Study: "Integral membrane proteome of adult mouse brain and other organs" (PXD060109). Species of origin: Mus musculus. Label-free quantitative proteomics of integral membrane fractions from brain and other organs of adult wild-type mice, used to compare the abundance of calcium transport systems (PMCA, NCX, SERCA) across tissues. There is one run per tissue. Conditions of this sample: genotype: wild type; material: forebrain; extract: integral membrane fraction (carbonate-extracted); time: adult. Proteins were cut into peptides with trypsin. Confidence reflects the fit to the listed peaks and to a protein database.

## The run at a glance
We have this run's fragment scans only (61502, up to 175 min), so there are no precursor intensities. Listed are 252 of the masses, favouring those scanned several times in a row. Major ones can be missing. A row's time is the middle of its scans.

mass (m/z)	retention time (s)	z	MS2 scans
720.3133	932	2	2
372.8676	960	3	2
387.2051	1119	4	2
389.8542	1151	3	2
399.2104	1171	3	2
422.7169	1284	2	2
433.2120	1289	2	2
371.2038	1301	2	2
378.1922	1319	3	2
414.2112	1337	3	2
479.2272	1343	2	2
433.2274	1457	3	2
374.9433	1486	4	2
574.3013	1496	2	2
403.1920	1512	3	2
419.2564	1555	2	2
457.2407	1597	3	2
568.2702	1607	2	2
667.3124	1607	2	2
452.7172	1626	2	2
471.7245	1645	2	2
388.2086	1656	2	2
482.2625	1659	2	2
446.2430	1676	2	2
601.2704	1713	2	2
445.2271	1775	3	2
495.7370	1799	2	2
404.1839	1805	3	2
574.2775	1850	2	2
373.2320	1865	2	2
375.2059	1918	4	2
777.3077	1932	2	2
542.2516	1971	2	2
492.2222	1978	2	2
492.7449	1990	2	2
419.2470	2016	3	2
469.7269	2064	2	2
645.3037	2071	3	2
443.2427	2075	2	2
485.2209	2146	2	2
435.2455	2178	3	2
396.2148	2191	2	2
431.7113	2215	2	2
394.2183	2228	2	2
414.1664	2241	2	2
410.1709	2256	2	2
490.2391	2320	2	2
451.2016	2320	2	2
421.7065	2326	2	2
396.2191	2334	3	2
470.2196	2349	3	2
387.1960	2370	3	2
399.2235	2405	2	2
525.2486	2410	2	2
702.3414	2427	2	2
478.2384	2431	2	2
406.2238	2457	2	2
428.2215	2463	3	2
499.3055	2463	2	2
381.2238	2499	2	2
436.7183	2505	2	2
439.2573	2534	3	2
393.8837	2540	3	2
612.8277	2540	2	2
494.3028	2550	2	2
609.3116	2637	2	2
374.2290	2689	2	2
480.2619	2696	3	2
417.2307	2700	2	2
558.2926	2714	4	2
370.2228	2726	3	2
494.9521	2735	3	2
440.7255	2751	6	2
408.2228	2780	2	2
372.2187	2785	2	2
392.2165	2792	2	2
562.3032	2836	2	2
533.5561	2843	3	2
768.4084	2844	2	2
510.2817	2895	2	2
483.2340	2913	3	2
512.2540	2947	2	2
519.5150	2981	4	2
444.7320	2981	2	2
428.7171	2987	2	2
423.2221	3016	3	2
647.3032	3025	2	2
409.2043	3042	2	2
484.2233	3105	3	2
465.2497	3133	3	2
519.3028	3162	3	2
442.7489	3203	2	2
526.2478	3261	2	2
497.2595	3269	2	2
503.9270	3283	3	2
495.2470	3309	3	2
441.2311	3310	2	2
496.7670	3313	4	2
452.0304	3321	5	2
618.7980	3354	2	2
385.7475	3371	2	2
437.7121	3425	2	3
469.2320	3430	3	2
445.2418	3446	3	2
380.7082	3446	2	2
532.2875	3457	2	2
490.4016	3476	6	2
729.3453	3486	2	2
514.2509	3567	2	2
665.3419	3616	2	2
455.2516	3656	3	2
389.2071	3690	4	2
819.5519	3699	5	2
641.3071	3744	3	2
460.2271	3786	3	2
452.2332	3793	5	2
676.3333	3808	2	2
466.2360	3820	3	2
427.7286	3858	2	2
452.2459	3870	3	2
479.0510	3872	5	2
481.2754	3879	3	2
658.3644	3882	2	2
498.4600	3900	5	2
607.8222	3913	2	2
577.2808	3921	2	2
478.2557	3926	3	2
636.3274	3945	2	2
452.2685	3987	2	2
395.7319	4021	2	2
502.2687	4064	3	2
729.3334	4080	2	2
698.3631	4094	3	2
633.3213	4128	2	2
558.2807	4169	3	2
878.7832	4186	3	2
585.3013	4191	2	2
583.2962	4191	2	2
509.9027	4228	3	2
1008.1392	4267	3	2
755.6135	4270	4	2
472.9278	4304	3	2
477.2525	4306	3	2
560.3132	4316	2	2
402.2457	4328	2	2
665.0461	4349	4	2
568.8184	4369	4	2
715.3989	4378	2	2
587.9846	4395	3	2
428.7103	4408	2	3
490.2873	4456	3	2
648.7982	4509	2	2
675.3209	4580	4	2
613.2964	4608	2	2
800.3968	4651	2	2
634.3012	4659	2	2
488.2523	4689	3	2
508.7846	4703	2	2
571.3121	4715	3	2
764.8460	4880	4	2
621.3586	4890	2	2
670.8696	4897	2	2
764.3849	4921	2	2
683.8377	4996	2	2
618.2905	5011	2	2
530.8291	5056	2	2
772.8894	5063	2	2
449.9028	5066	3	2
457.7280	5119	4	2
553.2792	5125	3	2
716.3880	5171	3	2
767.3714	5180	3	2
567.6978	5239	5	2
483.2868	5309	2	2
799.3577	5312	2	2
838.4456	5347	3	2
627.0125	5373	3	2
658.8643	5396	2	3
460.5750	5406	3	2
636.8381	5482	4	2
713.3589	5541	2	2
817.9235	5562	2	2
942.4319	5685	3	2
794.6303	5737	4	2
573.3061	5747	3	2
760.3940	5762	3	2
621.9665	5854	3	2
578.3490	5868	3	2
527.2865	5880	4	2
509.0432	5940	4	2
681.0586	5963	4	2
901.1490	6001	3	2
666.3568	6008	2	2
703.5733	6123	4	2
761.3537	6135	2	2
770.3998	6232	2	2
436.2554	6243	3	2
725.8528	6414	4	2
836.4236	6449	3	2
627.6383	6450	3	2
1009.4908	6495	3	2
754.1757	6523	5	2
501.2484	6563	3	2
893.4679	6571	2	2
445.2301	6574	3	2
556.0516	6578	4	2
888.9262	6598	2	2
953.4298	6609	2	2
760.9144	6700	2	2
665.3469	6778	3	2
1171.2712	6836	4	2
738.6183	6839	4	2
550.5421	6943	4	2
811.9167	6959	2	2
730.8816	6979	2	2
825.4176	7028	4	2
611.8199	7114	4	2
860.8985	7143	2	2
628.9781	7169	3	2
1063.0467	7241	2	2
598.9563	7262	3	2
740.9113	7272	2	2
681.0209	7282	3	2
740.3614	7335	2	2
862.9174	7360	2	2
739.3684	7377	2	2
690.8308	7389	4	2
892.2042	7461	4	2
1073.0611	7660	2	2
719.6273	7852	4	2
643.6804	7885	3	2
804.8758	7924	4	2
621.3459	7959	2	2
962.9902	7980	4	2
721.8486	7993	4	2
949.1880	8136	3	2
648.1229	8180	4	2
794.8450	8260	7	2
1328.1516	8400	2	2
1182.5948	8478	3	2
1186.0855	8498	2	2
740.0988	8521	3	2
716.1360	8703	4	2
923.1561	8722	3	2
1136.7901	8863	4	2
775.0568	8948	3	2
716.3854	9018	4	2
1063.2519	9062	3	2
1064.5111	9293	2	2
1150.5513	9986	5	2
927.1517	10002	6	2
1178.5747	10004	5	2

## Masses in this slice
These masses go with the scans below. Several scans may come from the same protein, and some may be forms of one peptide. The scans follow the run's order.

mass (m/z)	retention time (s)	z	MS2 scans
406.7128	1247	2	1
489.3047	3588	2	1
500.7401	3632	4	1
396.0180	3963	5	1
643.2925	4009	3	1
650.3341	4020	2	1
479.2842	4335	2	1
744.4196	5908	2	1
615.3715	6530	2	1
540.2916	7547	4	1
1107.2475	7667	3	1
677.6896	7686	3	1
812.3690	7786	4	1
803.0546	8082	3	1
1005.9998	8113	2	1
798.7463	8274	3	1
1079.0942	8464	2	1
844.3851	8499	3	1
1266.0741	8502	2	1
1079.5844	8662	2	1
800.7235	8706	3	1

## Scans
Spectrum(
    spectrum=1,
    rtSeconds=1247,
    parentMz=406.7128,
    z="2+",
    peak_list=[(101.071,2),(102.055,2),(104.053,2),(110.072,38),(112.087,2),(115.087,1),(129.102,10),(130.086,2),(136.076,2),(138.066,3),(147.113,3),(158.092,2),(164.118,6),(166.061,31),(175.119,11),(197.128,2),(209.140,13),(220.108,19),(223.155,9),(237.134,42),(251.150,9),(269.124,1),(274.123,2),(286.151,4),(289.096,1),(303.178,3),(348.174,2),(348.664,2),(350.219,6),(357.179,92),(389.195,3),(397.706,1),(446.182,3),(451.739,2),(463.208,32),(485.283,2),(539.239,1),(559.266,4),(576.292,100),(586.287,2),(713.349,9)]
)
Possible identities:
1) HVAAC(cam)VR, probability 0.55
2) VHAAC(cam)VR, probability 0.30
From: Cadherin EGF LAG seven-pass G-type receptor 1 (Celsr1, O35161), if the peptide is right
Peak assignments (first sequence): y1 +R at 175.12, y5 at 576.29, b2 +HV at 237.13, b5 +AAC(cam) at 539.24, y1-NH3 at 158.09, y5-NH3 at 559.27, a2 at 209.14, parent-H2O++ at 397.71, H immonium at 110.07, R-NH3 immonium at 112.09

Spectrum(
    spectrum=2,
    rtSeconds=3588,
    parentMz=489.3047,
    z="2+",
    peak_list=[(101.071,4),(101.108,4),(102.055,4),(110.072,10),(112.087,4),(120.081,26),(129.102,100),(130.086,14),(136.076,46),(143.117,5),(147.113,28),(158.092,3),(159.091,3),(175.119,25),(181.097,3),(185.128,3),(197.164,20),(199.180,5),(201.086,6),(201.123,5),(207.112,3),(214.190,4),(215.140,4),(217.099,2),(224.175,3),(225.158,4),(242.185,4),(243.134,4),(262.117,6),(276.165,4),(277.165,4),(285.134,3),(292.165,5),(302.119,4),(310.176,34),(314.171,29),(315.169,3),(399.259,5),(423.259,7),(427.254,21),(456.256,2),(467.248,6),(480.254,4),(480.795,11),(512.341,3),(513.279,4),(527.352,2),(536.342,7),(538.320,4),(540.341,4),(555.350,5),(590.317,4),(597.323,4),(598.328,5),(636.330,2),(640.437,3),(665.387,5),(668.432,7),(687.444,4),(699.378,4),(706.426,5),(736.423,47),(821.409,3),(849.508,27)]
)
Possible identities:
1) KIAELIYK, probability 0.99
From: cGMP-dependent 3',5'-cyclic phosphodiesterase (Pde2a, Q922S4)
Peak assignments: y1 +K at 147.11, y2 +Y at 310.18, y3 +I at 423.26, y4 +L at 536.34, y5 +E at 665.39, y6 +A at 736.42, y7 +I at 849.51, b2 +KI at 242.19, b5 +AEL at 555.35, b6 +I at 668.43, y1-H2O at 129.10, y1-NH3 at 130.09, y2-H2O at 292.17, b2-H2O at 224.18, b2-NH3 at 225.16, b5-NH3 at 538.32, a1 at 101.11, a2 at 214.19, a5 at 527.35, a6 at 640.44, parent-NH3++ at 480.80, internal IA at 185.13, internal AE at 201.09, internal EL-CO at 215.14, internal EL at 243.13, internal IAE at 314.17, internal IAEL at 427.25, E immonium at 102.06, Y immonium at 136.08

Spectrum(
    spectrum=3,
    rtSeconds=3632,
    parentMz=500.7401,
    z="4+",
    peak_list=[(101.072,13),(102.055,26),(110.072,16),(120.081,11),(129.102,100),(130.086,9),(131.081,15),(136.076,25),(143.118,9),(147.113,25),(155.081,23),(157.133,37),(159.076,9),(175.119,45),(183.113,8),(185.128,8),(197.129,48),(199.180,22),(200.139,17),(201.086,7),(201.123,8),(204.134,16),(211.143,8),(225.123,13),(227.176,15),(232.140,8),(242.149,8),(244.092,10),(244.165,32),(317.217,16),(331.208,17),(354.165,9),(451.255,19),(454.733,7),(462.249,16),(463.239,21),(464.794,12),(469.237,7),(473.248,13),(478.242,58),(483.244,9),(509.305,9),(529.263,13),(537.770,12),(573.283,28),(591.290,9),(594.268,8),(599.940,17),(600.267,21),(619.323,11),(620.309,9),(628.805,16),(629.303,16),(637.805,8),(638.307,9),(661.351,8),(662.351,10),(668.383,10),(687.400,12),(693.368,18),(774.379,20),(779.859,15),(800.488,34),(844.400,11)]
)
Possible identities:
1) ALQESSHREWGQEMVGR, probability 0.99
From: Synaptic vesicle 2-related protein (Svop, Q8BFT9)
Peak assignments: y1 +R at 175.12, y2 +G at 232.14, y3 +V at 331.21, y4 +M at 462.25, y5 +E at 591.29, y13++ at 779.86, b2 +AL at 185.13, b5 +QES at 529.26, y5-H2O at 573.28, a2 at 157.13, Q immonium at 101.07, E immonium at 102.06, H immonium at 110.07

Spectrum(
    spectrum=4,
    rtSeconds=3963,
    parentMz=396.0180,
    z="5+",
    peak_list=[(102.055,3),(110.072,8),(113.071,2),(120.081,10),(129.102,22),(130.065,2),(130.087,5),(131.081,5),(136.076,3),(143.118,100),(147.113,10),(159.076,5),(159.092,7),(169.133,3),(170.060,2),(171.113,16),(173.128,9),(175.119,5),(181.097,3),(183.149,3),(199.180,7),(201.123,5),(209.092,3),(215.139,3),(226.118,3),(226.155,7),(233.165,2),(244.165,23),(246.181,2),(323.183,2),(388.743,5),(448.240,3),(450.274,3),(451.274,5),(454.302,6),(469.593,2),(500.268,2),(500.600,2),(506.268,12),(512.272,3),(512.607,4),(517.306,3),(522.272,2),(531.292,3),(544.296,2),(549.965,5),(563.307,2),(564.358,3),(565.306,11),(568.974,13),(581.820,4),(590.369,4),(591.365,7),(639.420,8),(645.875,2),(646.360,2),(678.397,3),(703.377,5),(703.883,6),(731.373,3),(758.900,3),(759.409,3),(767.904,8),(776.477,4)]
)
Possible identities:
1) GITGIEDKEAWHGKPLPK, probability 0.99
From: Transketolase (Tkt, P40142)
Peak assignments: y1 +K at 147.11, y2 +P at 244.17, y4 +PL at 454.30, y6 +GK at 639.42, y7 +H at 776.48, y7++ at 388.74, y9++ +AW at 517.31, y10++ +E at 581.82, y11++ +K at 645.88, y12++ +D at 703.38, y13++ +E at 767.90, y13+++ at 512.27, y14+++ +I at 549.97, y15+++ +G at 568.97, b2 +GI at 171.11, y1-H2O at 129.10, y1-NH3 at 130.09, y2-H2O at 226.16, y13-H2O++ at 758.90, a2 at 143.12, internal TG-CO at 131.08, internal TG at 159.08, internal IT at 215.14, internal HGK at 323.18, E immonium at 102.06, H immonium at 110.07, W immonium at 159.09, y13+++ isotope at 512.61, y12++ isotope at 703.88

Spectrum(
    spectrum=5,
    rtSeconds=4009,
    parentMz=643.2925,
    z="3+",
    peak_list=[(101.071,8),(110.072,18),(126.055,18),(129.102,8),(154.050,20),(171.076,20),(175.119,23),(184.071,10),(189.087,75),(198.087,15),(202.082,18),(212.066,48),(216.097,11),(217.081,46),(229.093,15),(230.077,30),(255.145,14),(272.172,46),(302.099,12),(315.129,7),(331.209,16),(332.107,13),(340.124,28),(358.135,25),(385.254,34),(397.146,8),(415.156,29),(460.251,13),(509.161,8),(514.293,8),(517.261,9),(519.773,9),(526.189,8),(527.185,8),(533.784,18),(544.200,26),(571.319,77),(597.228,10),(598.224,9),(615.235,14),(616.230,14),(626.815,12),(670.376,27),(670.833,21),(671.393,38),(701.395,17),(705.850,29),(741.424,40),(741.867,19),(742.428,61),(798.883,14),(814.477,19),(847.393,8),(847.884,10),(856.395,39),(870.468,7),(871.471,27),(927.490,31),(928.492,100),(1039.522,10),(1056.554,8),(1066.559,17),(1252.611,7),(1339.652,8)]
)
Possible identities:
1) SEDDAASGEHDIQIEGVR, probability 0.99
From: Synaptic vesicle 2-related protein (Svop, Q8BFT9)
Peak assignments: y1 +R at 175.12, y3 +GV at 331.21, y4 +E at 460.25, y6 +QI at 701.40, y7 +I at 814.48, y9 +HD at 1066.56, y9++ at 533.78, y11 +GE at 1252.61, y11++ at 626.82, y12 +S at 1339.65, y13++ +A at 705.85, y15++ +DA at 798.88, y16++ +D at 856.40, b2 +SE at 217.08, b3 +D at 332.11, y16-H2O++ at 847.39, y16-NH3++ at 847.88, a2 at 189.09, internal ASG-H2O at 198.09, internal ASG at 216.10, internal DDA at 302.10, Q immonium at 101.07, H immonium at 110.07

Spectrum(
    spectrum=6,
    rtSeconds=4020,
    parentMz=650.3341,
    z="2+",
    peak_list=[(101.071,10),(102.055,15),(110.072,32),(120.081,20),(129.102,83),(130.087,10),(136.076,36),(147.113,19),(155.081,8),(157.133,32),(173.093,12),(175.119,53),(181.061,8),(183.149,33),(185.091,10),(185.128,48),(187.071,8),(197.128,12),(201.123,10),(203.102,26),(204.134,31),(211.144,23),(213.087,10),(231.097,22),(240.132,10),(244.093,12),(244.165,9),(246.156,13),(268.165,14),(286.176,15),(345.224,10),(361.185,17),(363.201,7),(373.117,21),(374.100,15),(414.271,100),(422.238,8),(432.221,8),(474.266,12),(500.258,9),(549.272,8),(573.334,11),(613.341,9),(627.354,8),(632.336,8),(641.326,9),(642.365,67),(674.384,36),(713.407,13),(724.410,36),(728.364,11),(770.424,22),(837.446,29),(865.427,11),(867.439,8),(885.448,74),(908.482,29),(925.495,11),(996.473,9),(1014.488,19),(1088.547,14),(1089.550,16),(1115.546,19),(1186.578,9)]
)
Possible identities:
1) IATEN(deam)GAPMPLGK, probability 0.99
From: Synaptic vesicle 2-related protein (Svop, Q8BFT9)
Peak assignments: y1 +K at 147.11, y2 +G at 204.13, y4 +PL at 414.27, y6 +PM at 642.37, y7 +A at 713.41, y8 +G at 770.42, y9 +N(deam) at 885.45, y10 +E at 1014.49, y11 +T at 1115.55, y12 +A at 1186.58, b2 +IA at 185.13, b3 +T at 286.18, y1-H2O at 129.10, y1-NH3 at 130.09, y10-H2O at 996.47, y11-H2O++ at 549.27, b3-H2O at 268.17, a2 at 157.13, parent-H2O++ at 641.33, internal N(deam)GA at 244.09, E immonium at 102.06

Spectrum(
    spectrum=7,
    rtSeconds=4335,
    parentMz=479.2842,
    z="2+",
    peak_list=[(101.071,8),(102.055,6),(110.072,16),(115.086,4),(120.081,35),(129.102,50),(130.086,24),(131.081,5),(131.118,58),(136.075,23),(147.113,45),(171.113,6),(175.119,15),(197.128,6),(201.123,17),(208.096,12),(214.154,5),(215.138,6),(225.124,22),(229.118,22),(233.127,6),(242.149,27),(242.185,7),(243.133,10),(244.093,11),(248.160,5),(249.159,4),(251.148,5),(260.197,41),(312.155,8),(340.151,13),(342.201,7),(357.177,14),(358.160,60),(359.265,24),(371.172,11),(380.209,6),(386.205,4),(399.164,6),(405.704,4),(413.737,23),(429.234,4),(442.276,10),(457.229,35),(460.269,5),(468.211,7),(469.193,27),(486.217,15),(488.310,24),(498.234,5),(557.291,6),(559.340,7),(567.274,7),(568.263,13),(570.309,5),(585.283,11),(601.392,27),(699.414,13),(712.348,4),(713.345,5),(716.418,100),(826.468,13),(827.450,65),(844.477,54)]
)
Possible identities:
1) IQDIEVLK, probability 0.99
From: Leucine-rich glioma-inactivated protein 1 (Lgi1, Q9JIA1)
Peak assignments: y1 +K at 147.11, y2 +L at 260.20, y3 +V at 359.27, y4 +E at 488.31, y5 +I at 601.39, y6 +D at 716.42, y7 +Q at 844.48, b2 +IQ at 242.15, b3 +D at 357.18, y1-H2O at 129.10, y1-NH3 at 130.09, y2-H2O at 242.19, y7-H2O at 826.47, y7-NH3 at 827.45, y7-H2O++ at 413.74, b2-NH3 at 225.12, b3-NH3 at 340.15, a2 at 214.15, internal DI-CO at 201.12, internal IE-CO at 215.14, internal DI at 229.12, internal IE at 243.13, internal QD at 244.09, internal IEV at 342.20, internal DIE at 358.16, internal DIEV at 457.23, internal QDIE at 486.22, Q immonium at 101.07, E immonium at 102.06

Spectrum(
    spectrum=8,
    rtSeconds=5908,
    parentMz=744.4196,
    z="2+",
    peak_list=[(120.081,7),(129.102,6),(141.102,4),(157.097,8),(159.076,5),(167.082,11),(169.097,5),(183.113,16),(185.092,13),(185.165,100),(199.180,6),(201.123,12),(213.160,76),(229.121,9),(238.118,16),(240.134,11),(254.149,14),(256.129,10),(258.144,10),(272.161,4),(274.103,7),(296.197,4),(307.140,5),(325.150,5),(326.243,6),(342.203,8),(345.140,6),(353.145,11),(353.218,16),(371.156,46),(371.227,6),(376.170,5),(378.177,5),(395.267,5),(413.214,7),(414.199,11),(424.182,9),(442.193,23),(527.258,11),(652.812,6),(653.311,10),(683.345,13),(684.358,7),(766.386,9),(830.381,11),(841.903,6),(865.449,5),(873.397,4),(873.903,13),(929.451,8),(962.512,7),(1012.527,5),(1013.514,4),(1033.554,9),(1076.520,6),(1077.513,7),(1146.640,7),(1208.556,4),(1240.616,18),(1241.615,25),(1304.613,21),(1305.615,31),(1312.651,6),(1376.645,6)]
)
Possible identities:
1) DIILATDLAHHLR, probability 0.90
From: cGMP-dependent 3',5'-cyclic phosphodiesterase (Pde2a, Q922S4)
Peak assignments: y8 at 962.51, y9 +A at 1033.55, y10 +L at 1146.64, b2 +DI at 229.12, b3 +I at 342.20, a2 at 201.12

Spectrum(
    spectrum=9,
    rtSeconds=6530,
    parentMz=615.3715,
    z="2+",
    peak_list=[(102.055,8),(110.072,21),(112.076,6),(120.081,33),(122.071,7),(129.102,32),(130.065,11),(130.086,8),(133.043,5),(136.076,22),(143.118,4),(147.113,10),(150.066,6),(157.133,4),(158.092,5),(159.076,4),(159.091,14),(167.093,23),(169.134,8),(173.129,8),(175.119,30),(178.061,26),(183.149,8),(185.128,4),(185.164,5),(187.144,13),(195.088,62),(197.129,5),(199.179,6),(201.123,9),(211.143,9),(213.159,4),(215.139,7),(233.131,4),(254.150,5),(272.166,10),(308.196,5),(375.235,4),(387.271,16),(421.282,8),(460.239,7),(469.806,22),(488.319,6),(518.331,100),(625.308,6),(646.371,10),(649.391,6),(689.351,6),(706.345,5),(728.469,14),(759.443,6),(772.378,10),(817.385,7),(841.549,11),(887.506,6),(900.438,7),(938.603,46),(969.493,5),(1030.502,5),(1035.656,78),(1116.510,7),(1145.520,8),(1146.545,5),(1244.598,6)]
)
Possible identities:
1) GHPPLLLDVLR, probability 0.99
From: Peroxisomal membrane protein 11B (Pex11b, Q9Z210)
Peak assignments: y1 +R at 175.12, y3 +VL at 387.27, y5++ +LD at 308.20, y6 +L at 728.47, y7 +L at 841.55, y7++ at 421.28, y8 +P at 938.60, y8++ at 469.81, y9 +P at 1035.66, y9++ at 518.33, b2 +GH at 195.09, y1-NH3 at 158.09, a2 at 167.09, internal PL-CO at 183.15, internal VL-CO at 185.16, internal PL at 211.14, internal VL at 213.16, internal PPLLLD at 649.39, H immonium at 110.07

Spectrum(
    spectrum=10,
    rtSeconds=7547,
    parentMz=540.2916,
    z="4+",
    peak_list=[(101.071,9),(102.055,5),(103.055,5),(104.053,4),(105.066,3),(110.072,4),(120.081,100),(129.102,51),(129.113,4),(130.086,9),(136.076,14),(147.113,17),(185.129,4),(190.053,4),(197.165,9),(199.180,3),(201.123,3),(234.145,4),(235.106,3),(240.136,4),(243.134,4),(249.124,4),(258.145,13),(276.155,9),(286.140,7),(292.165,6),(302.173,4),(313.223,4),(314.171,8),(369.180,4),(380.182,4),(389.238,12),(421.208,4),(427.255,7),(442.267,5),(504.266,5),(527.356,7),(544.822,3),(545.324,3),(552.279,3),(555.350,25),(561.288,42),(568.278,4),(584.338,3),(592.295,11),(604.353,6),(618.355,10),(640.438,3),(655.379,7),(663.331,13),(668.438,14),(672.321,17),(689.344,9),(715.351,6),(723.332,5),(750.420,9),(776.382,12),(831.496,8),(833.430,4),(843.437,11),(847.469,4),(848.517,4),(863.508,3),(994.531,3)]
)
Compared with scan 2, the neutral mass is about 1180.54 Da heavier. Recurring here: that scan's b5, b6 and y1.
Possible identities:
1) KIAELIYKEFFSQGDLEK, probability 0.99
From: cGMP-dependent 3',5'-cyclic phosphodiesterase (Pde2a, Q922S4)
Peak assignments: y1 +K at 147.11, y2 +E at 276.16, y3 +L at 389.24, y4 +D at 504.27, y5 +G at 561.29, y6 +Q at 689.34, y7 +S at 776.38, b3 +KIA at 313.22, b4 +E at 442.27, b5 +L at 555.35, b6 +I at 668.44, b7 +Y at 831.50, b9++ +KE at 544.82, b10++ +F at 618.36, y1-H2O at 129.10, y1-NH3 at 130.09, y2-H2O at 258.15, y6-NH3 at 672.32, y7-NH3++ at 380.18, a5 at 527.36, a6 at 640.44, internal IA at 185.13, internal FS at 235.11, internal EL at 243.13, internal GDL at 286.14, internal YK at 292.17, internal IAE at 314.17, internal YKE at 421.21, internal IAEL at 427.26, internal KEFF at 552.28, internal YKEF at 568.28, Q immonium at 101.07, E immonium at 102.06, F immonium at 120.08, Y immonium at 136.08, b9++ isotope at 545.32

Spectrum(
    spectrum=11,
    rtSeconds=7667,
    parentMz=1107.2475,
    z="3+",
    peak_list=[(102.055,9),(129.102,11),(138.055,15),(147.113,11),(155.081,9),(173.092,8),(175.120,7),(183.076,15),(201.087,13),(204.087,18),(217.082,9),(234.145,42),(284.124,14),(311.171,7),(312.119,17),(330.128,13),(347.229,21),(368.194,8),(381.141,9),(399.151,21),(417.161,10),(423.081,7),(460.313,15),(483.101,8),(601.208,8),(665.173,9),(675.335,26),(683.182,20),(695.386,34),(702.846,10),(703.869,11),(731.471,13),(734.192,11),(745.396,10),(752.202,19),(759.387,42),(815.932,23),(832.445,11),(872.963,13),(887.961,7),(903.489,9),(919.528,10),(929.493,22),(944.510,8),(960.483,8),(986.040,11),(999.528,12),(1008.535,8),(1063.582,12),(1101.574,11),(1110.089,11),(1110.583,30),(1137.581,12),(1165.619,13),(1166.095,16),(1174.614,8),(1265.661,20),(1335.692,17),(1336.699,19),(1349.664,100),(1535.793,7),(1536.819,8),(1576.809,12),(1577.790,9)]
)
Possible identities:
1) IPADQGIAGHVATTGQILNIPDAYAHPLFYR, probability 0.90
From: cGMP-dependent 3',5'-cyclic phosphodiesterase (Pde2a, Q922S4)
Peak assignments: y1 +R at 175.12, y6 at 832.45, y7 +A at 903.49, y9 +AY at 1137.58, y11 +PD at 1349.66, y11++ at 675.34, y13 +NI at 1576.81, b10 at 960.48, b16++ at 759.39, b17++ +I at 815.93, b19++ +LN at 929.49, b20++ +I at 986.04, parent-NH3+++ at 1101.57, internal PAD at 284.12

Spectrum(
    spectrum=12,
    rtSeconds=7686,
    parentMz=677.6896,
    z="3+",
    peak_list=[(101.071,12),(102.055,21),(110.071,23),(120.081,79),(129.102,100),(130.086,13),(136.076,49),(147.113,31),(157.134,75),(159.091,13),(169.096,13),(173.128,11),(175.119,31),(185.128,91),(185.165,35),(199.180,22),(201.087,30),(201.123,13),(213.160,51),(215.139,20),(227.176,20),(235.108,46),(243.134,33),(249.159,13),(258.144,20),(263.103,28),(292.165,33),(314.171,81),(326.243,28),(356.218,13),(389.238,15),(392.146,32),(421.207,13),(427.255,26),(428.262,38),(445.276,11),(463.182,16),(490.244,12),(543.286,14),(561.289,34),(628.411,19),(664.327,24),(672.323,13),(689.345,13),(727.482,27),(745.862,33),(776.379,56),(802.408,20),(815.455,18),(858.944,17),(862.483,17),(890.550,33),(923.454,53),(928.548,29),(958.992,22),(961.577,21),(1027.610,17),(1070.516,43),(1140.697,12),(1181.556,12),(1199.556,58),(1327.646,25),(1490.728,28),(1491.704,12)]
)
Possible identities:
1) IAELIYKEFFSQGDLEK picked at isotope +1, probability 0.99
From: cGMP-dependent 3',5'-cyclic phosphodiesterase (Pde2a, Q922S4)
Peak assignments: y1 +K at 147.11, y3 +LE at 389.24, y5 +GD at 561.29, y6 +Q at 689.35, y7 +S at 776.38, y8 +F at 923.45, y9 +F at 1070.52, y10 +E at 1199.56, y11 +K at 1327.65, y11++ at 664.33, y12 +Y at 1490.73, y12++ at 745.86, y13++ +I at 802.41, y14++ +L at 858.94, y16++ +AE at 958.99, b2 +IA at 185.13, b3 +E at 314.17, b4 +L at 427.26, y1-H2O at 129.10, y1-NH3 at 130.09, y2-H2O at 258.14, y5-H2O at 543.29, y6-NH3 at 672.32, y10-H2O at 1181.56, a2 at 157.13, internal LI-CO at 199.18, internal AE at 201.09, internal EL-CO at 215.14, internal LI at 227.18, internal FS at 235.11, internal EL at 243.13, internal YK at 292.17, internal ELI at 356.22, internal YKE at 421.21, Q immonium at 101.07, E immonium at 102.06, F immonium at 120.08, Y immonium at 136.08

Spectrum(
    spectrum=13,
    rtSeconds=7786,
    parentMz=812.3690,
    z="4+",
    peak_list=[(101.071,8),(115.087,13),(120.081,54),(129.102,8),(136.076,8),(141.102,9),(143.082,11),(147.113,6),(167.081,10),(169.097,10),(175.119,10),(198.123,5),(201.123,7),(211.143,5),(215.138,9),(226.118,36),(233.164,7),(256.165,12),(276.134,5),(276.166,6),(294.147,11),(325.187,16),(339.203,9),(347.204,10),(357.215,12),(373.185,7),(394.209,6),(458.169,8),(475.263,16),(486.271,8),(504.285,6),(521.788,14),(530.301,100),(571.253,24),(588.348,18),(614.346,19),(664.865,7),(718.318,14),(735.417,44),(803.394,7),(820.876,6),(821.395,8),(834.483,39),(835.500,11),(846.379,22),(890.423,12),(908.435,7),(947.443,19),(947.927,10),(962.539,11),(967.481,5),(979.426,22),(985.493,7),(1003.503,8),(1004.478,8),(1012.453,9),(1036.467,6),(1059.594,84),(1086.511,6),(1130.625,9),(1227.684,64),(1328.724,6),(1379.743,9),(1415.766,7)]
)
Possible identities: no peptide assigned
Seems to contain ions of: AAITFSTESLSTPAPQVFLQATR [z=3] - b2 at 143.08, y1 at 175.12, b3 at 256.17, y2 at 276.17, y3 at 347.20, b4 at 357.22, y4 at 475.26, b5 at 504.29, y5 at 588.35, y6 at 735.42, y7 at 834.48, b9 at 908.44, y8 at 962.54, y9 at 1059.59, y10 at 1130.63, y11 at 1227.68, y12 at 1328.72, y13 at 1415.77

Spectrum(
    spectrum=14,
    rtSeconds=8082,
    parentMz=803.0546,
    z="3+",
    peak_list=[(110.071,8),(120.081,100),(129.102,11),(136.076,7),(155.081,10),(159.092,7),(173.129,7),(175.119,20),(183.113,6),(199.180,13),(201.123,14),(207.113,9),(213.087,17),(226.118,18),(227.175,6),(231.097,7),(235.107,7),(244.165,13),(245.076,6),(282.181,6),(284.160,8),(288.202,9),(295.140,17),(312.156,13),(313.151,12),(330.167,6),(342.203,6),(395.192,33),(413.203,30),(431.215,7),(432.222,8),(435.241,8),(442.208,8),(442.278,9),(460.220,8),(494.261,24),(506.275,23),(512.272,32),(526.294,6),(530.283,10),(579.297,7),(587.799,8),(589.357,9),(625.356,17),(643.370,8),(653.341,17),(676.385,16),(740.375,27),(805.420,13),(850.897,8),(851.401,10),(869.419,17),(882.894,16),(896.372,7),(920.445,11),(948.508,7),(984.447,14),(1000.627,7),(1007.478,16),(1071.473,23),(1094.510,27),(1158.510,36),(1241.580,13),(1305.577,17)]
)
Possible identities:
1) ETVTVLPGASFFSSDESFAM(ox)IR, probability 0.99
From: Succinyl-CoA:3-ketoacid coenzyme A transferase 1, mitochondrial (Oxct1, Q9D0K2)
Peak assignments: y1 +R at 175.12, y2 +I at 288.20, y3 +M(ox) at 435.24, y4 +A at 506.28, y5 +F at 653.34, y6 +S at 740.38, y7 +E at 869.42, y8 +D at 984.45, y9 +S at 1071.47, y10 +S at 1158.51, y11 +F at 1305.58, y16++ at 882.89, b2 +ET at 231.10, b3 +V at 330.17, b4 +T at 431.22, b5 +V at 530.28, b6 +L at 643.37, y4-CH4SO at 442.28, y7-CH4SO at 805.42, y7-H2O at 851.40, y8-CH4SO at 920.45, y9-CH4SO at 1007.48, y10-CH4SO at 1094.51, y11-CH4SO at 1241.58, y16-CH4SO++ at 850.90, b2-H2O at 213.09, b3-H2O at 312.16, b4-H2O at 413.20, b5-H2O at 512.27, b6-H2O at 625.36, internal PG at 155.08, internal TV-CO at 173.13, internal TV-H2O at 183.11, internal TV at 201.12, internal SF-CO at 207.11, internal PGA at 226.12, internal SF at 235.11, internal DE at 245.08, internal PGAS at 313.15, internal PGASF at 460.22, F immonium at 120.08

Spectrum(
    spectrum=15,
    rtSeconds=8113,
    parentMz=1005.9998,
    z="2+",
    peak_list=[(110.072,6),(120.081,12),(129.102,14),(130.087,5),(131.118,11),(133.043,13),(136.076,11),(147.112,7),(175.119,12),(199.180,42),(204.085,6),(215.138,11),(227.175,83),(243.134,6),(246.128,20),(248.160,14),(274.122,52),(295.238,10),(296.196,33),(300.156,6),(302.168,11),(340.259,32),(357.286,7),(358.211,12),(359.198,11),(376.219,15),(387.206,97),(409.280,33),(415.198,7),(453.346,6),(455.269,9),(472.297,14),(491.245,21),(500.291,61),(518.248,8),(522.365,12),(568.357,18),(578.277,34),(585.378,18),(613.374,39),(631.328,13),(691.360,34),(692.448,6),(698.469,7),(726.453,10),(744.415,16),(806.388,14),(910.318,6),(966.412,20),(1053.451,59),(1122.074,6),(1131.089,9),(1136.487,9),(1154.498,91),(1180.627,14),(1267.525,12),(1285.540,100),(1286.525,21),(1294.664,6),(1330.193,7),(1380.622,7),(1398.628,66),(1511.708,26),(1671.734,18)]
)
Possible identities:
1) LLLC(cam)LLMTSC(cam)DLSDQTK, probability 0.99
From: cGMP-dependent 3',5'-cyclic phosphodiesterase (Pde2a, Q922S4)
Peak assignments: y1 +K at 147.11, y2 +T at 248.16, y3 +Q at 376.22, y4 +D at 491.25, y5 +S at 578.28, y6 +L at 691.36, y7 +D at 806.39, y8 +C(cam) at 966.41, y9 +S at 1053.45, y10 +T at 1154.50, y11 +M at 1285.54, y12 +L at 1398.63, y13 +L at 1511.71, y14 +C(cam) at 1671.73, b2 +LL at 227.18, b3 +L at 340.26, b4 +C(cam) at 500.29, b5 +L at 613.37, b6 +L at 726.45, y1-H2O at 129.10, y1-NH3 at 130.09, y3-H2O at 358.21, y10-H2O at 1136.49, y11-H2O at 1267.53, y12-H2O at 1380.62, a2 at 199.18, a4 at 472.30, a5 at 585.38, internal LC(cam)-CO at 246.13, internal LC(cam) at 274.12, internal LLC(cam) at 387.21, internal C(cam)LLM at 518.25, C(cam) immonium at 133.04

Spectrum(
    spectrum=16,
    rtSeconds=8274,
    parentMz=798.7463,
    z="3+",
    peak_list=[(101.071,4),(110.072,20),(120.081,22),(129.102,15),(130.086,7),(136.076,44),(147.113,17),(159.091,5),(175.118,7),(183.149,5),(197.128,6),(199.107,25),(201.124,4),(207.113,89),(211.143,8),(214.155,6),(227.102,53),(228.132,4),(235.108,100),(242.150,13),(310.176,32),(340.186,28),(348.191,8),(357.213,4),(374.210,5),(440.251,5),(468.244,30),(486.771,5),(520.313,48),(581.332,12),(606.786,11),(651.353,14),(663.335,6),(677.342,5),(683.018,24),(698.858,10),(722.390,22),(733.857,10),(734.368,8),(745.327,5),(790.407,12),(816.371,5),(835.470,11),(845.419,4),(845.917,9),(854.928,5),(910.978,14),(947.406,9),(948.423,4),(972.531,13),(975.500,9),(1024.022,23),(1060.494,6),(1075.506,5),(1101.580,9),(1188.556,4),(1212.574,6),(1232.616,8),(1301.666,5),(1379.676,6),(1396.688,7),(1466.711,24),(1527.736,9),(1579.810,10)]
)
Possible identities:
1) AYIPELQISFMEHIAMPIYK, probability 0.99
From: cGMP-dependent 3',5'-cyclic phosphodiesterase (Pde2a, Q922S4)
Peak assignments: y1 +K at 147.11, y2 +Y at 310.18, y4 +PI at 520.31, y5 +M at 651.35, y6 +A at 722.39, y7 +I at 835.47, y8 +H at 972.53, y8++ at 486.77, y9 +E at 1101.58, y10 +M at 1232.62, y11 +F at 1379.68, y12 +S at 1466.71, y12++ at 733.86, y13 +I at 1579.81, y13++ at 790.41, y15++ +LQ at 910.98, y16++ +E at 975.50, y17++ +P at 1024.02, y17+++ at 683.02, b2 +AY at 235.11, b3 +I at 348.19, y1-H2O at 129.10, y1-NH3 at 130.09, y14-H2O++ at 845.42, y14-NH3++ at 845.92, a2 at 207.11, internal IP-CO at 183.15, internal PE-CO at 199.11, internal IS at 201.12, internal IP at 211.14, internal LQ-CO at 214.16, internal PE at 227.10, internal LQ at 242.15, internal IPE at 340.19, internal YIP at 374.21, internal PELQ at 468.24, internal PELQI at 581.33, Q immonium at 101.07, H immonium at 110.07, F immonium at 120.08, Y immonium at 136.08

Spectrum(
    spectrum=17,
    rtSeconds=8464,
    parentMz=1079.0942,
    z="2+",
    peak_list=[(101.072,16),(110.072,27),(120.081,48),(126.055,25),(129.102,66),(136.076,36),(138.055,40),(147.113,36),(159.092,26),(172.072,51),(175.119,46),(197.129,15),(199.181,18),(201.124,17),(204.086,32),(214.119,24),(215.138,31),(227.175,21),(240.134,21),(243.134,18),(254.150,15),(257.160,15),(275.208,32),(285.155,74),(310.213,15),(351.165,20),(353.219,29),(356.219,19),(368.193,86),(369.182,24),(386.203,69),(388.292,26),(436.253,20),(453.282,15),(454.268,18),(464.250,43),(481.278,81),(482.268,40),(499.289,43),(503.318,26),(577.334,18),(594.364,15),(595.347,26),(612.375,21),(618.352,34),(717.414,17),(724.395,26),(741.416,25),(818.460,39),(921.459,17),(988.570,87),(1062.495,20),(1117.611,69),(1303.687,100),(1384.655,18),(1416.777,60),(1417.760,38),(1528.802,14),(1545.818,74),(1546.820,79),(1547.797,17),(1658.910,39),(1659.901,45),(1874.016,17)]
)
Possible identities:
1) NGLTLIELWEGLTVDDIKK, probability 0.99
From: Succinyl-CoA:3-ketoacid coenzyme A transferase 1, mitochondrial (Oxct1, Q9D0K2)
Peak assignments: y1 +K at 147.11, y2 +K at 275.21, y3 +I at 388.29, y4 +D at 503.32, y5 +D at 618.35, y6 +V at 717.41, y7 +T at 818.46, y9 +GL at 988.57, y10 +E at 1117.61, y11 +W at 1303.69, y12 +L at 1416.78, y13 +E at 1545.82, y14 +I at 1658.91, b2 +NG at 172.07, b3 +L at 285.16, b4 +T at 386.20, b5 +L at 499.29, b6 +I at 612.38, b7 +E at 741.42, y1-H2O at 129.10, y13-NH3 at 1528.80, b4-H2O at 368.19, b4-NH3 at 369.18, b5-H2O at 481.28, b5-NH3 at 482.27, b6-H2O at 594.36, b6-NH3 at 595.35, b7-NH3 at 724.40, a3 at 257.16, internal LT-H2O at 197.13, internal LI-CO at 199.18, internal TV at 201.12, internal LT at 215.14, internal LI at 227.18, internal IE at 243.13, internal LIE at 356.22, W immonium at 159.09, y13 isotope at 1546.82, y14 isotope at 1659.90

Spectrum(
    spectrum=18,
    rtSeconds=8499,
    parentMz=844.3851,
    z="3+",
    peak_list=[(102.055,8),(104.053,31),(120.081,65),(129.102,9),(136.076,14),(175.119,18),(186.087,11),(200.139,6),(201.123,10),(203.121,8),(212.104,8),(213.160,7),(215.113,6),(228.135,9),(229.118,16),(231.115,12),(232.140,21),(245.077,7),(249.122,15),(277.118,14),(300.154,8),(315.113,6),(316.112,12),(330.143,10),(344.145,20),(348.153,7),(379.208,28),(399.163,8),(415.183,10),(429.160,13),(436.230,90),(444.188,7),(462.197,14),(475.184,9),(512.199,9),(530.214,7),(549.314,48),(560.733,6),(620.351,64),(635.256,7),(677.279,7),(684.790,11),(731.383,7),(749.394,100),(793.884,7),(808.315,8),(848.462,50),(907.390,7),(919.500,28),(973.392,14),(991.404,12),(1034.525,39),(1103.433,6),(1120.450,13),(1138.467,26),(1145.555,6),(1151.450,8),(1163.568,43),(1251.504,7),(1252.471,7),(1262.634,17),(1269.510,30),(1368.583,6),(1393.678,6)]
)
Possible identities:
1) EFANPTDDTFMVEDAVEAIGFGR, probability 0.99
From: Synaptic vesicle 2-related protein (Svop, Q8BFT9)
Peak assignments: y1 +R at 175.12, y2 +G at 232.14, y3 +F at 379.21, y4 +G at 436.23, y5 +I at 549.31, y6 +A at 620.35, y7 +E at 749.39, y8 +V at 848.46, y9 +A at 919.50, y10 +D at 1034.53, y11 +E at 1163.57, y12 +V at 1262.63, y13 +M at 1393.68, b2 +EF at 277.12, b3 +A at 348.15, b4 +N at 462.20, b9 at 991.40, b10 +F at 1138.47, b11 +M at 1269.51, b12 +V at 1368.58, y2-NH3 at 215.11, y7-H2O at 731.38, y11-H2O at 1145.56, b3-H2O at 330.14, b4-H2O at 444.19, b9-H2O at 973.39, b10-H2O at 1120.45, b11-H2O at 1251.50, b11-NH3 at 1252.47, a1 at 102.06, a2 at 249.12, internal AN at 186.09, internal VE-CO at 201.12, internal MV-CO at 203.12, internal NP at 212.10, internal VE at 229.12, internal MV at 231.12, internal ED at 245.08, internal AVE at 300.15, internal EDA at 316.11, internal VED at 344.15, internal VEDA at 415.18, internal PTDD at 429.16, internal MVED at 475.18, internal PTDDTF at 677.28, M immonium at 104.05, F immonium at 120.08

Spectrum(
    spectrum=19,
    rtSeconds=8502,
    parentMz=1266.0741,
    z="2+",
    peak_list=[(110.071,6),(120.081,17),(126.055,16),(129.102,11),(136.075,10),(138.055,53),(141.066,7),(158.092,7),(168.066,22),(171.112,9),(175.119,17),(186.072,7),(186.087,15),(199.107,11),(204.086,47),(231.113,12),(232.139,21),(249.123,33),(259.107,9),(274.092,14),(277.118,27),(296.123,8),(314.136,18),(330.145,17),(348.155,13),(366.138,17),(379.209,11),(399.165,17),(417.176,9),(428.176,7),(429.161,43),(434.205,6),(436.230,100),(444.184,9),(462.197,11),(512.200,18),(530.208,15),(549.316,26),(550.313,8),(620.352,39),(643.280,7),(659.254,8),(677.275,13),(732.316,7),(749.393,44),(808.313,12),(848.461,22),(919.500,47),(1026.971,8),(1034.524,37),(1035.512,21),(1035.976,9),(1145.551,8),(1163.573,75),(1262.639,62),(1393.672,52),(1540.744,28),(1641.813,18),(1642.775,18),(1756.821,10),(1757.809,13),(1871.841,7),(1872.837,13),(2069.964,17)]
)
Same neutral mass as scan 18, in a different charge state and at about the same time. The peaks in common include that scan's y6, y7, y8, y9, y10, y11, y12 and y13.
Possible identities:
1) EFANPTDDTFMVEDAVEAIGFGR, probability 0.99
From: Synaptic vesicle 2-related protein (Svop, Q8BFT9)
Peak assignments: y1 +R at 175.12, y2 +G at 232.14, y3 +F at 379.21, y4 +G at 436.23, y5 +I at 549.32, y6 +A at 620.35, y7 +E at 749.39, y8 +V at 848.46, y9 +A at 919.50, y10 +D at 1034.52, y11 +E at 1163.57, y12 +V at 1262.64, y13 +M at 1393.67, y14 +F at 1540.74, y16 +DT at 1756.82, y17 +D at 1871.84, y19 +PT at 2069.96, b2 +EF at 277.12, b3 +A at 348.16, b4 +N at 462.20, y1-NH3 at 158.09, y11-H2O at 1145.55, y19-NH3++ at 1026.97, b2-H2O at 259.11, b3-H2O at 330.15, b4-H2O at 444.18, a2 at 249.12, a4 at 434.21, internal AV at 171.11, internal AN at 186.09, internal PT at 199.11, internal PTD-H2O at 296.12, internal PTD at 314.14, internal NPTD at 428.18, internal PTDD at 429.16, internal PTDDT at 530.21, internal PTDDTF at 677.28, F immonium at 120.08, y16 isotope at 1757.81, y17 isotope at 1872.84

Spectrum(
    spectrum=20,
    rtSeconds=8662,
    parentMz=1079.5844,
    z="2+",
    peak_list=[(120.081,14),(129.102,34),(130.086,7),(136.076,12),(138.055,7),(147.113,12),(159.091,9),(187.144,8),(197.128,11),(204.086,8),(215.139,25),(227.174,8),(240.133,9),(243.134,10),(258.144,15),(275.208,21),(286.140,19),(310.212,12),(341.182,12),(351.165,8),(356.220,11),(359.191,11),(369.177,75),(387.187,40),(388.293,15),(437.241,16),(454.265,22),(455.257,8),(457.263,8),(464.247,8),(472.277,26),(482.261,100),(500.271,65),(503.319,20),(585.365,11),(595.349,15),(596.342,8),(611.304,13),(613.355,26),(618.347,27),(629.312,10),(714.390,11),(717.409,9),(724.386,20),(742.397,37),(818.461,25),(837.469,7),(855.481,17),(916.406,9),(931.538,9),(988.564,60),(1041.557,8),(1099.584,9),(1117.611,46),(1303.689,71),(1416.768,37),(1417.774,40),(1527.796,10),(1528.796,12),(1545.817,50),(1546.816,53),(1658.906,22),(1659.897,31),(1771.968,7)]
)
Against scan 17, this peptide measures about 0.98 Da heavier. Shared peaks include scan 17's y6, y7, y9, y10, y11, y12, y13 and y14. Shifted by that mass: scan 17's b3 to 286.14, b4 to 387.19, b5 to 500.27, b6 to 613.36, b7 to 742.40.
Possible identities:
1) N(deam)GLTLIELWEGLTVDDIKK, probability 0.99
From: Succinyl-CoA:3-ketoacid coenzyme A transferase 1, mitochondrial (Oxct1, Q9D0K2)
Peak assignments: y1 +K at 147.11, y2 +K at 275.21, y3 +I at 388.29, y4 +D at 503.32, y5 +D at 618.35, y6 +V at 717.41, y7 +T at 818.46, y8 +L at 931.54, y9 +G at 988.56, y10 +E at 1117.61, y11 +W at 1303.69, y12 +L at 1416.77, y13 +E at 1545.82, y14 +I at 1658.91, y15 +L at 1771.97, b3 +N(deam)GL at 286.14, b4 +T at 387.19, b5 +L at 500.27, b6 +I at 613.36, b7 +E at 742.40, b8 +L at 855.48, b9 +W at 1041.56, y1-H2O at 129.10, y1-NH3 at 130.09, y13-H2O at 1527.80, y13-NH3 at 1528.80, b4-H2O at 369.18, b5-H2O at 482.26, b6-H2O at 595.35, b7-H2O at 724.39, b8-H2O at 837.47, a3 at 258.14, a4 at 359.19, a5 at 472.28, internal LT-CO at 187.14, internal LT-H2O at 197.13, internal LT at 215.14, internal LI at 227.17, internal IE at 243.13, internal LIE at 356.22, internal TLIE at 457.26, W immonium at 159.09, y12 isotope at 1417.77, y13 isotope at 1546.82, y14 isotope at 1659.90

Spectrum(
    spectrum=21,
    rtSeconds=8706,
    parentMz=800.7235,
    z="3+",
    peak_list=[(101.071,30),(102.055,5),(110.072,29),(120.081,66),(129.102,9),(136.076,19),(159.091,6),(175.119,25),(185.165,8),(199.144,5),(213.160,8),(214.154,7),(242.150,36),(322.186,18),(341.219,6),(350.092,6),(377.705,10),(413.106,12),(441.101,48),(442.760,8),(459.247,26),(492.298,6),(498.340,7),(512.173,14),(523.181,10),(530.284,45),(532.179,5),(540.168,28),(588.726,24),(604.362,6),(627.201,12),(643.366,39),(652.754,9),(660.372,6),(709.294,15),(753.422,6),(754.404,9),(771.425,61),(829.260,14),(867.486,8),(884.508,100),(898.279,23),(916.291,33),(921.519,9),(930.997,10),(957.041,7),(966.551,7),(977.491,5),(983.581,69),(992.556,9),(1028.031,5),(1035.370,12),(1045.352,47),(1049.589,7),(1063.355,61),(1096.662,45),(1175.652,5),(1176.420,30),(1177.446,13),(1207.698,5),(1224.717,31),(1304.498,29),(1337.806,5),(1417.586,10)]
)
Possible identities: no reliable match

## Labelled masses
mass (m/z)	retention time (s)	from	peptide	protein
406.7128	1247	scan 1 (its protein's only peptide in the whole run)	HVAAC(cam)VR (uncertain)	Celsr1, if the peptide is right (rests on one peptide)
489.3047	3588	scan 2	KIAELIYK	Pde2a
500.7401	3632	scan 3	ALQESSHREWGQEMVGR	Svop
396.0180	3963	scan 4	GITGIEDKEAWHGKPLPK	Tkt
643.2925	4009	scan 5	SEDDAASGEHDIQIEGVR	Svop
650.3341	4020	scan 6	IATEN(deam)GAPMPLGK	Svop
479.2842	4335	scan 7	IQDIEVLK	Lgi1
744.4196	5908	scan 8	DIILATDLAHHLR	Pde2a
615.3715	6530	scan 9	GHPPLLLDVLR	Pex11b
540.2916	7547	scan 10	KIAELIYKEFFSQGDLEK	Pde2a
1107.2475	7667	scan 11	IPADQGIAGHVATTGQILNIPDAYAHPLFYR	Pde2a
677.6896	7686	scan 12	IAELIYKEFFSQGDLEK picked at isotope +1	Pde2a
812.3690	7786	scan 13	not assigned	-
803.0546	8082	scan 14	ETVTVLPGASFFSSDESFAM(ox)IR	Oxct1
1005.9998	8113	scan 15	LLLC(cam)LLMTSC(cam)DLSDQTK	Pde2a
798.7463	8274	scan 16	AYIPELQISFMEHIAMPIYK	Pde2a
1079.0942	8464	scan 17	NGLTLIELWEGLTVDDIKK	Oxct1
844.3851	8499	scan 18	EFANPTDDTFMVEDAVEAIGFGR	Svop
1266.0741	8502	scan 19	EFANPTDDTFMVEDAVEAIGFGR	Svop
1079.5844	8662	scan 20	N(deam)GLTLIELWEGLTVDDIKK	Oxct1
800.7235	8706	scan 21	not assigned	-

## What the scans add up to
- Scans 2, 8, 10, 11, 12, 15 and 16: 7 peptides of cGMP-dependent 3',5'-cyclic phosphodiesterase (Pde2a, Q922S4). These scans cover residues 458-488, 762-774, 797-813, 820-837 and 852-871 of its 939 residues.
- Scans 3, 5, 6, 18 and 19: 4 peptides of Synaptic vesicle 2-related protein (Svop, Q8BFT9). These scans cover residues 25-42, 59-81, 281-293 and 516-532 of its 548 residues.
- Scans 14, 17 and 20: 2 peptides of Succinyl-CoA:3-ketoacid coenzyme A transferase 1, mitochondrial (Oxct1, Q9D0K2). These scans cover residues 369-390 and 482-500 of its 520 residues.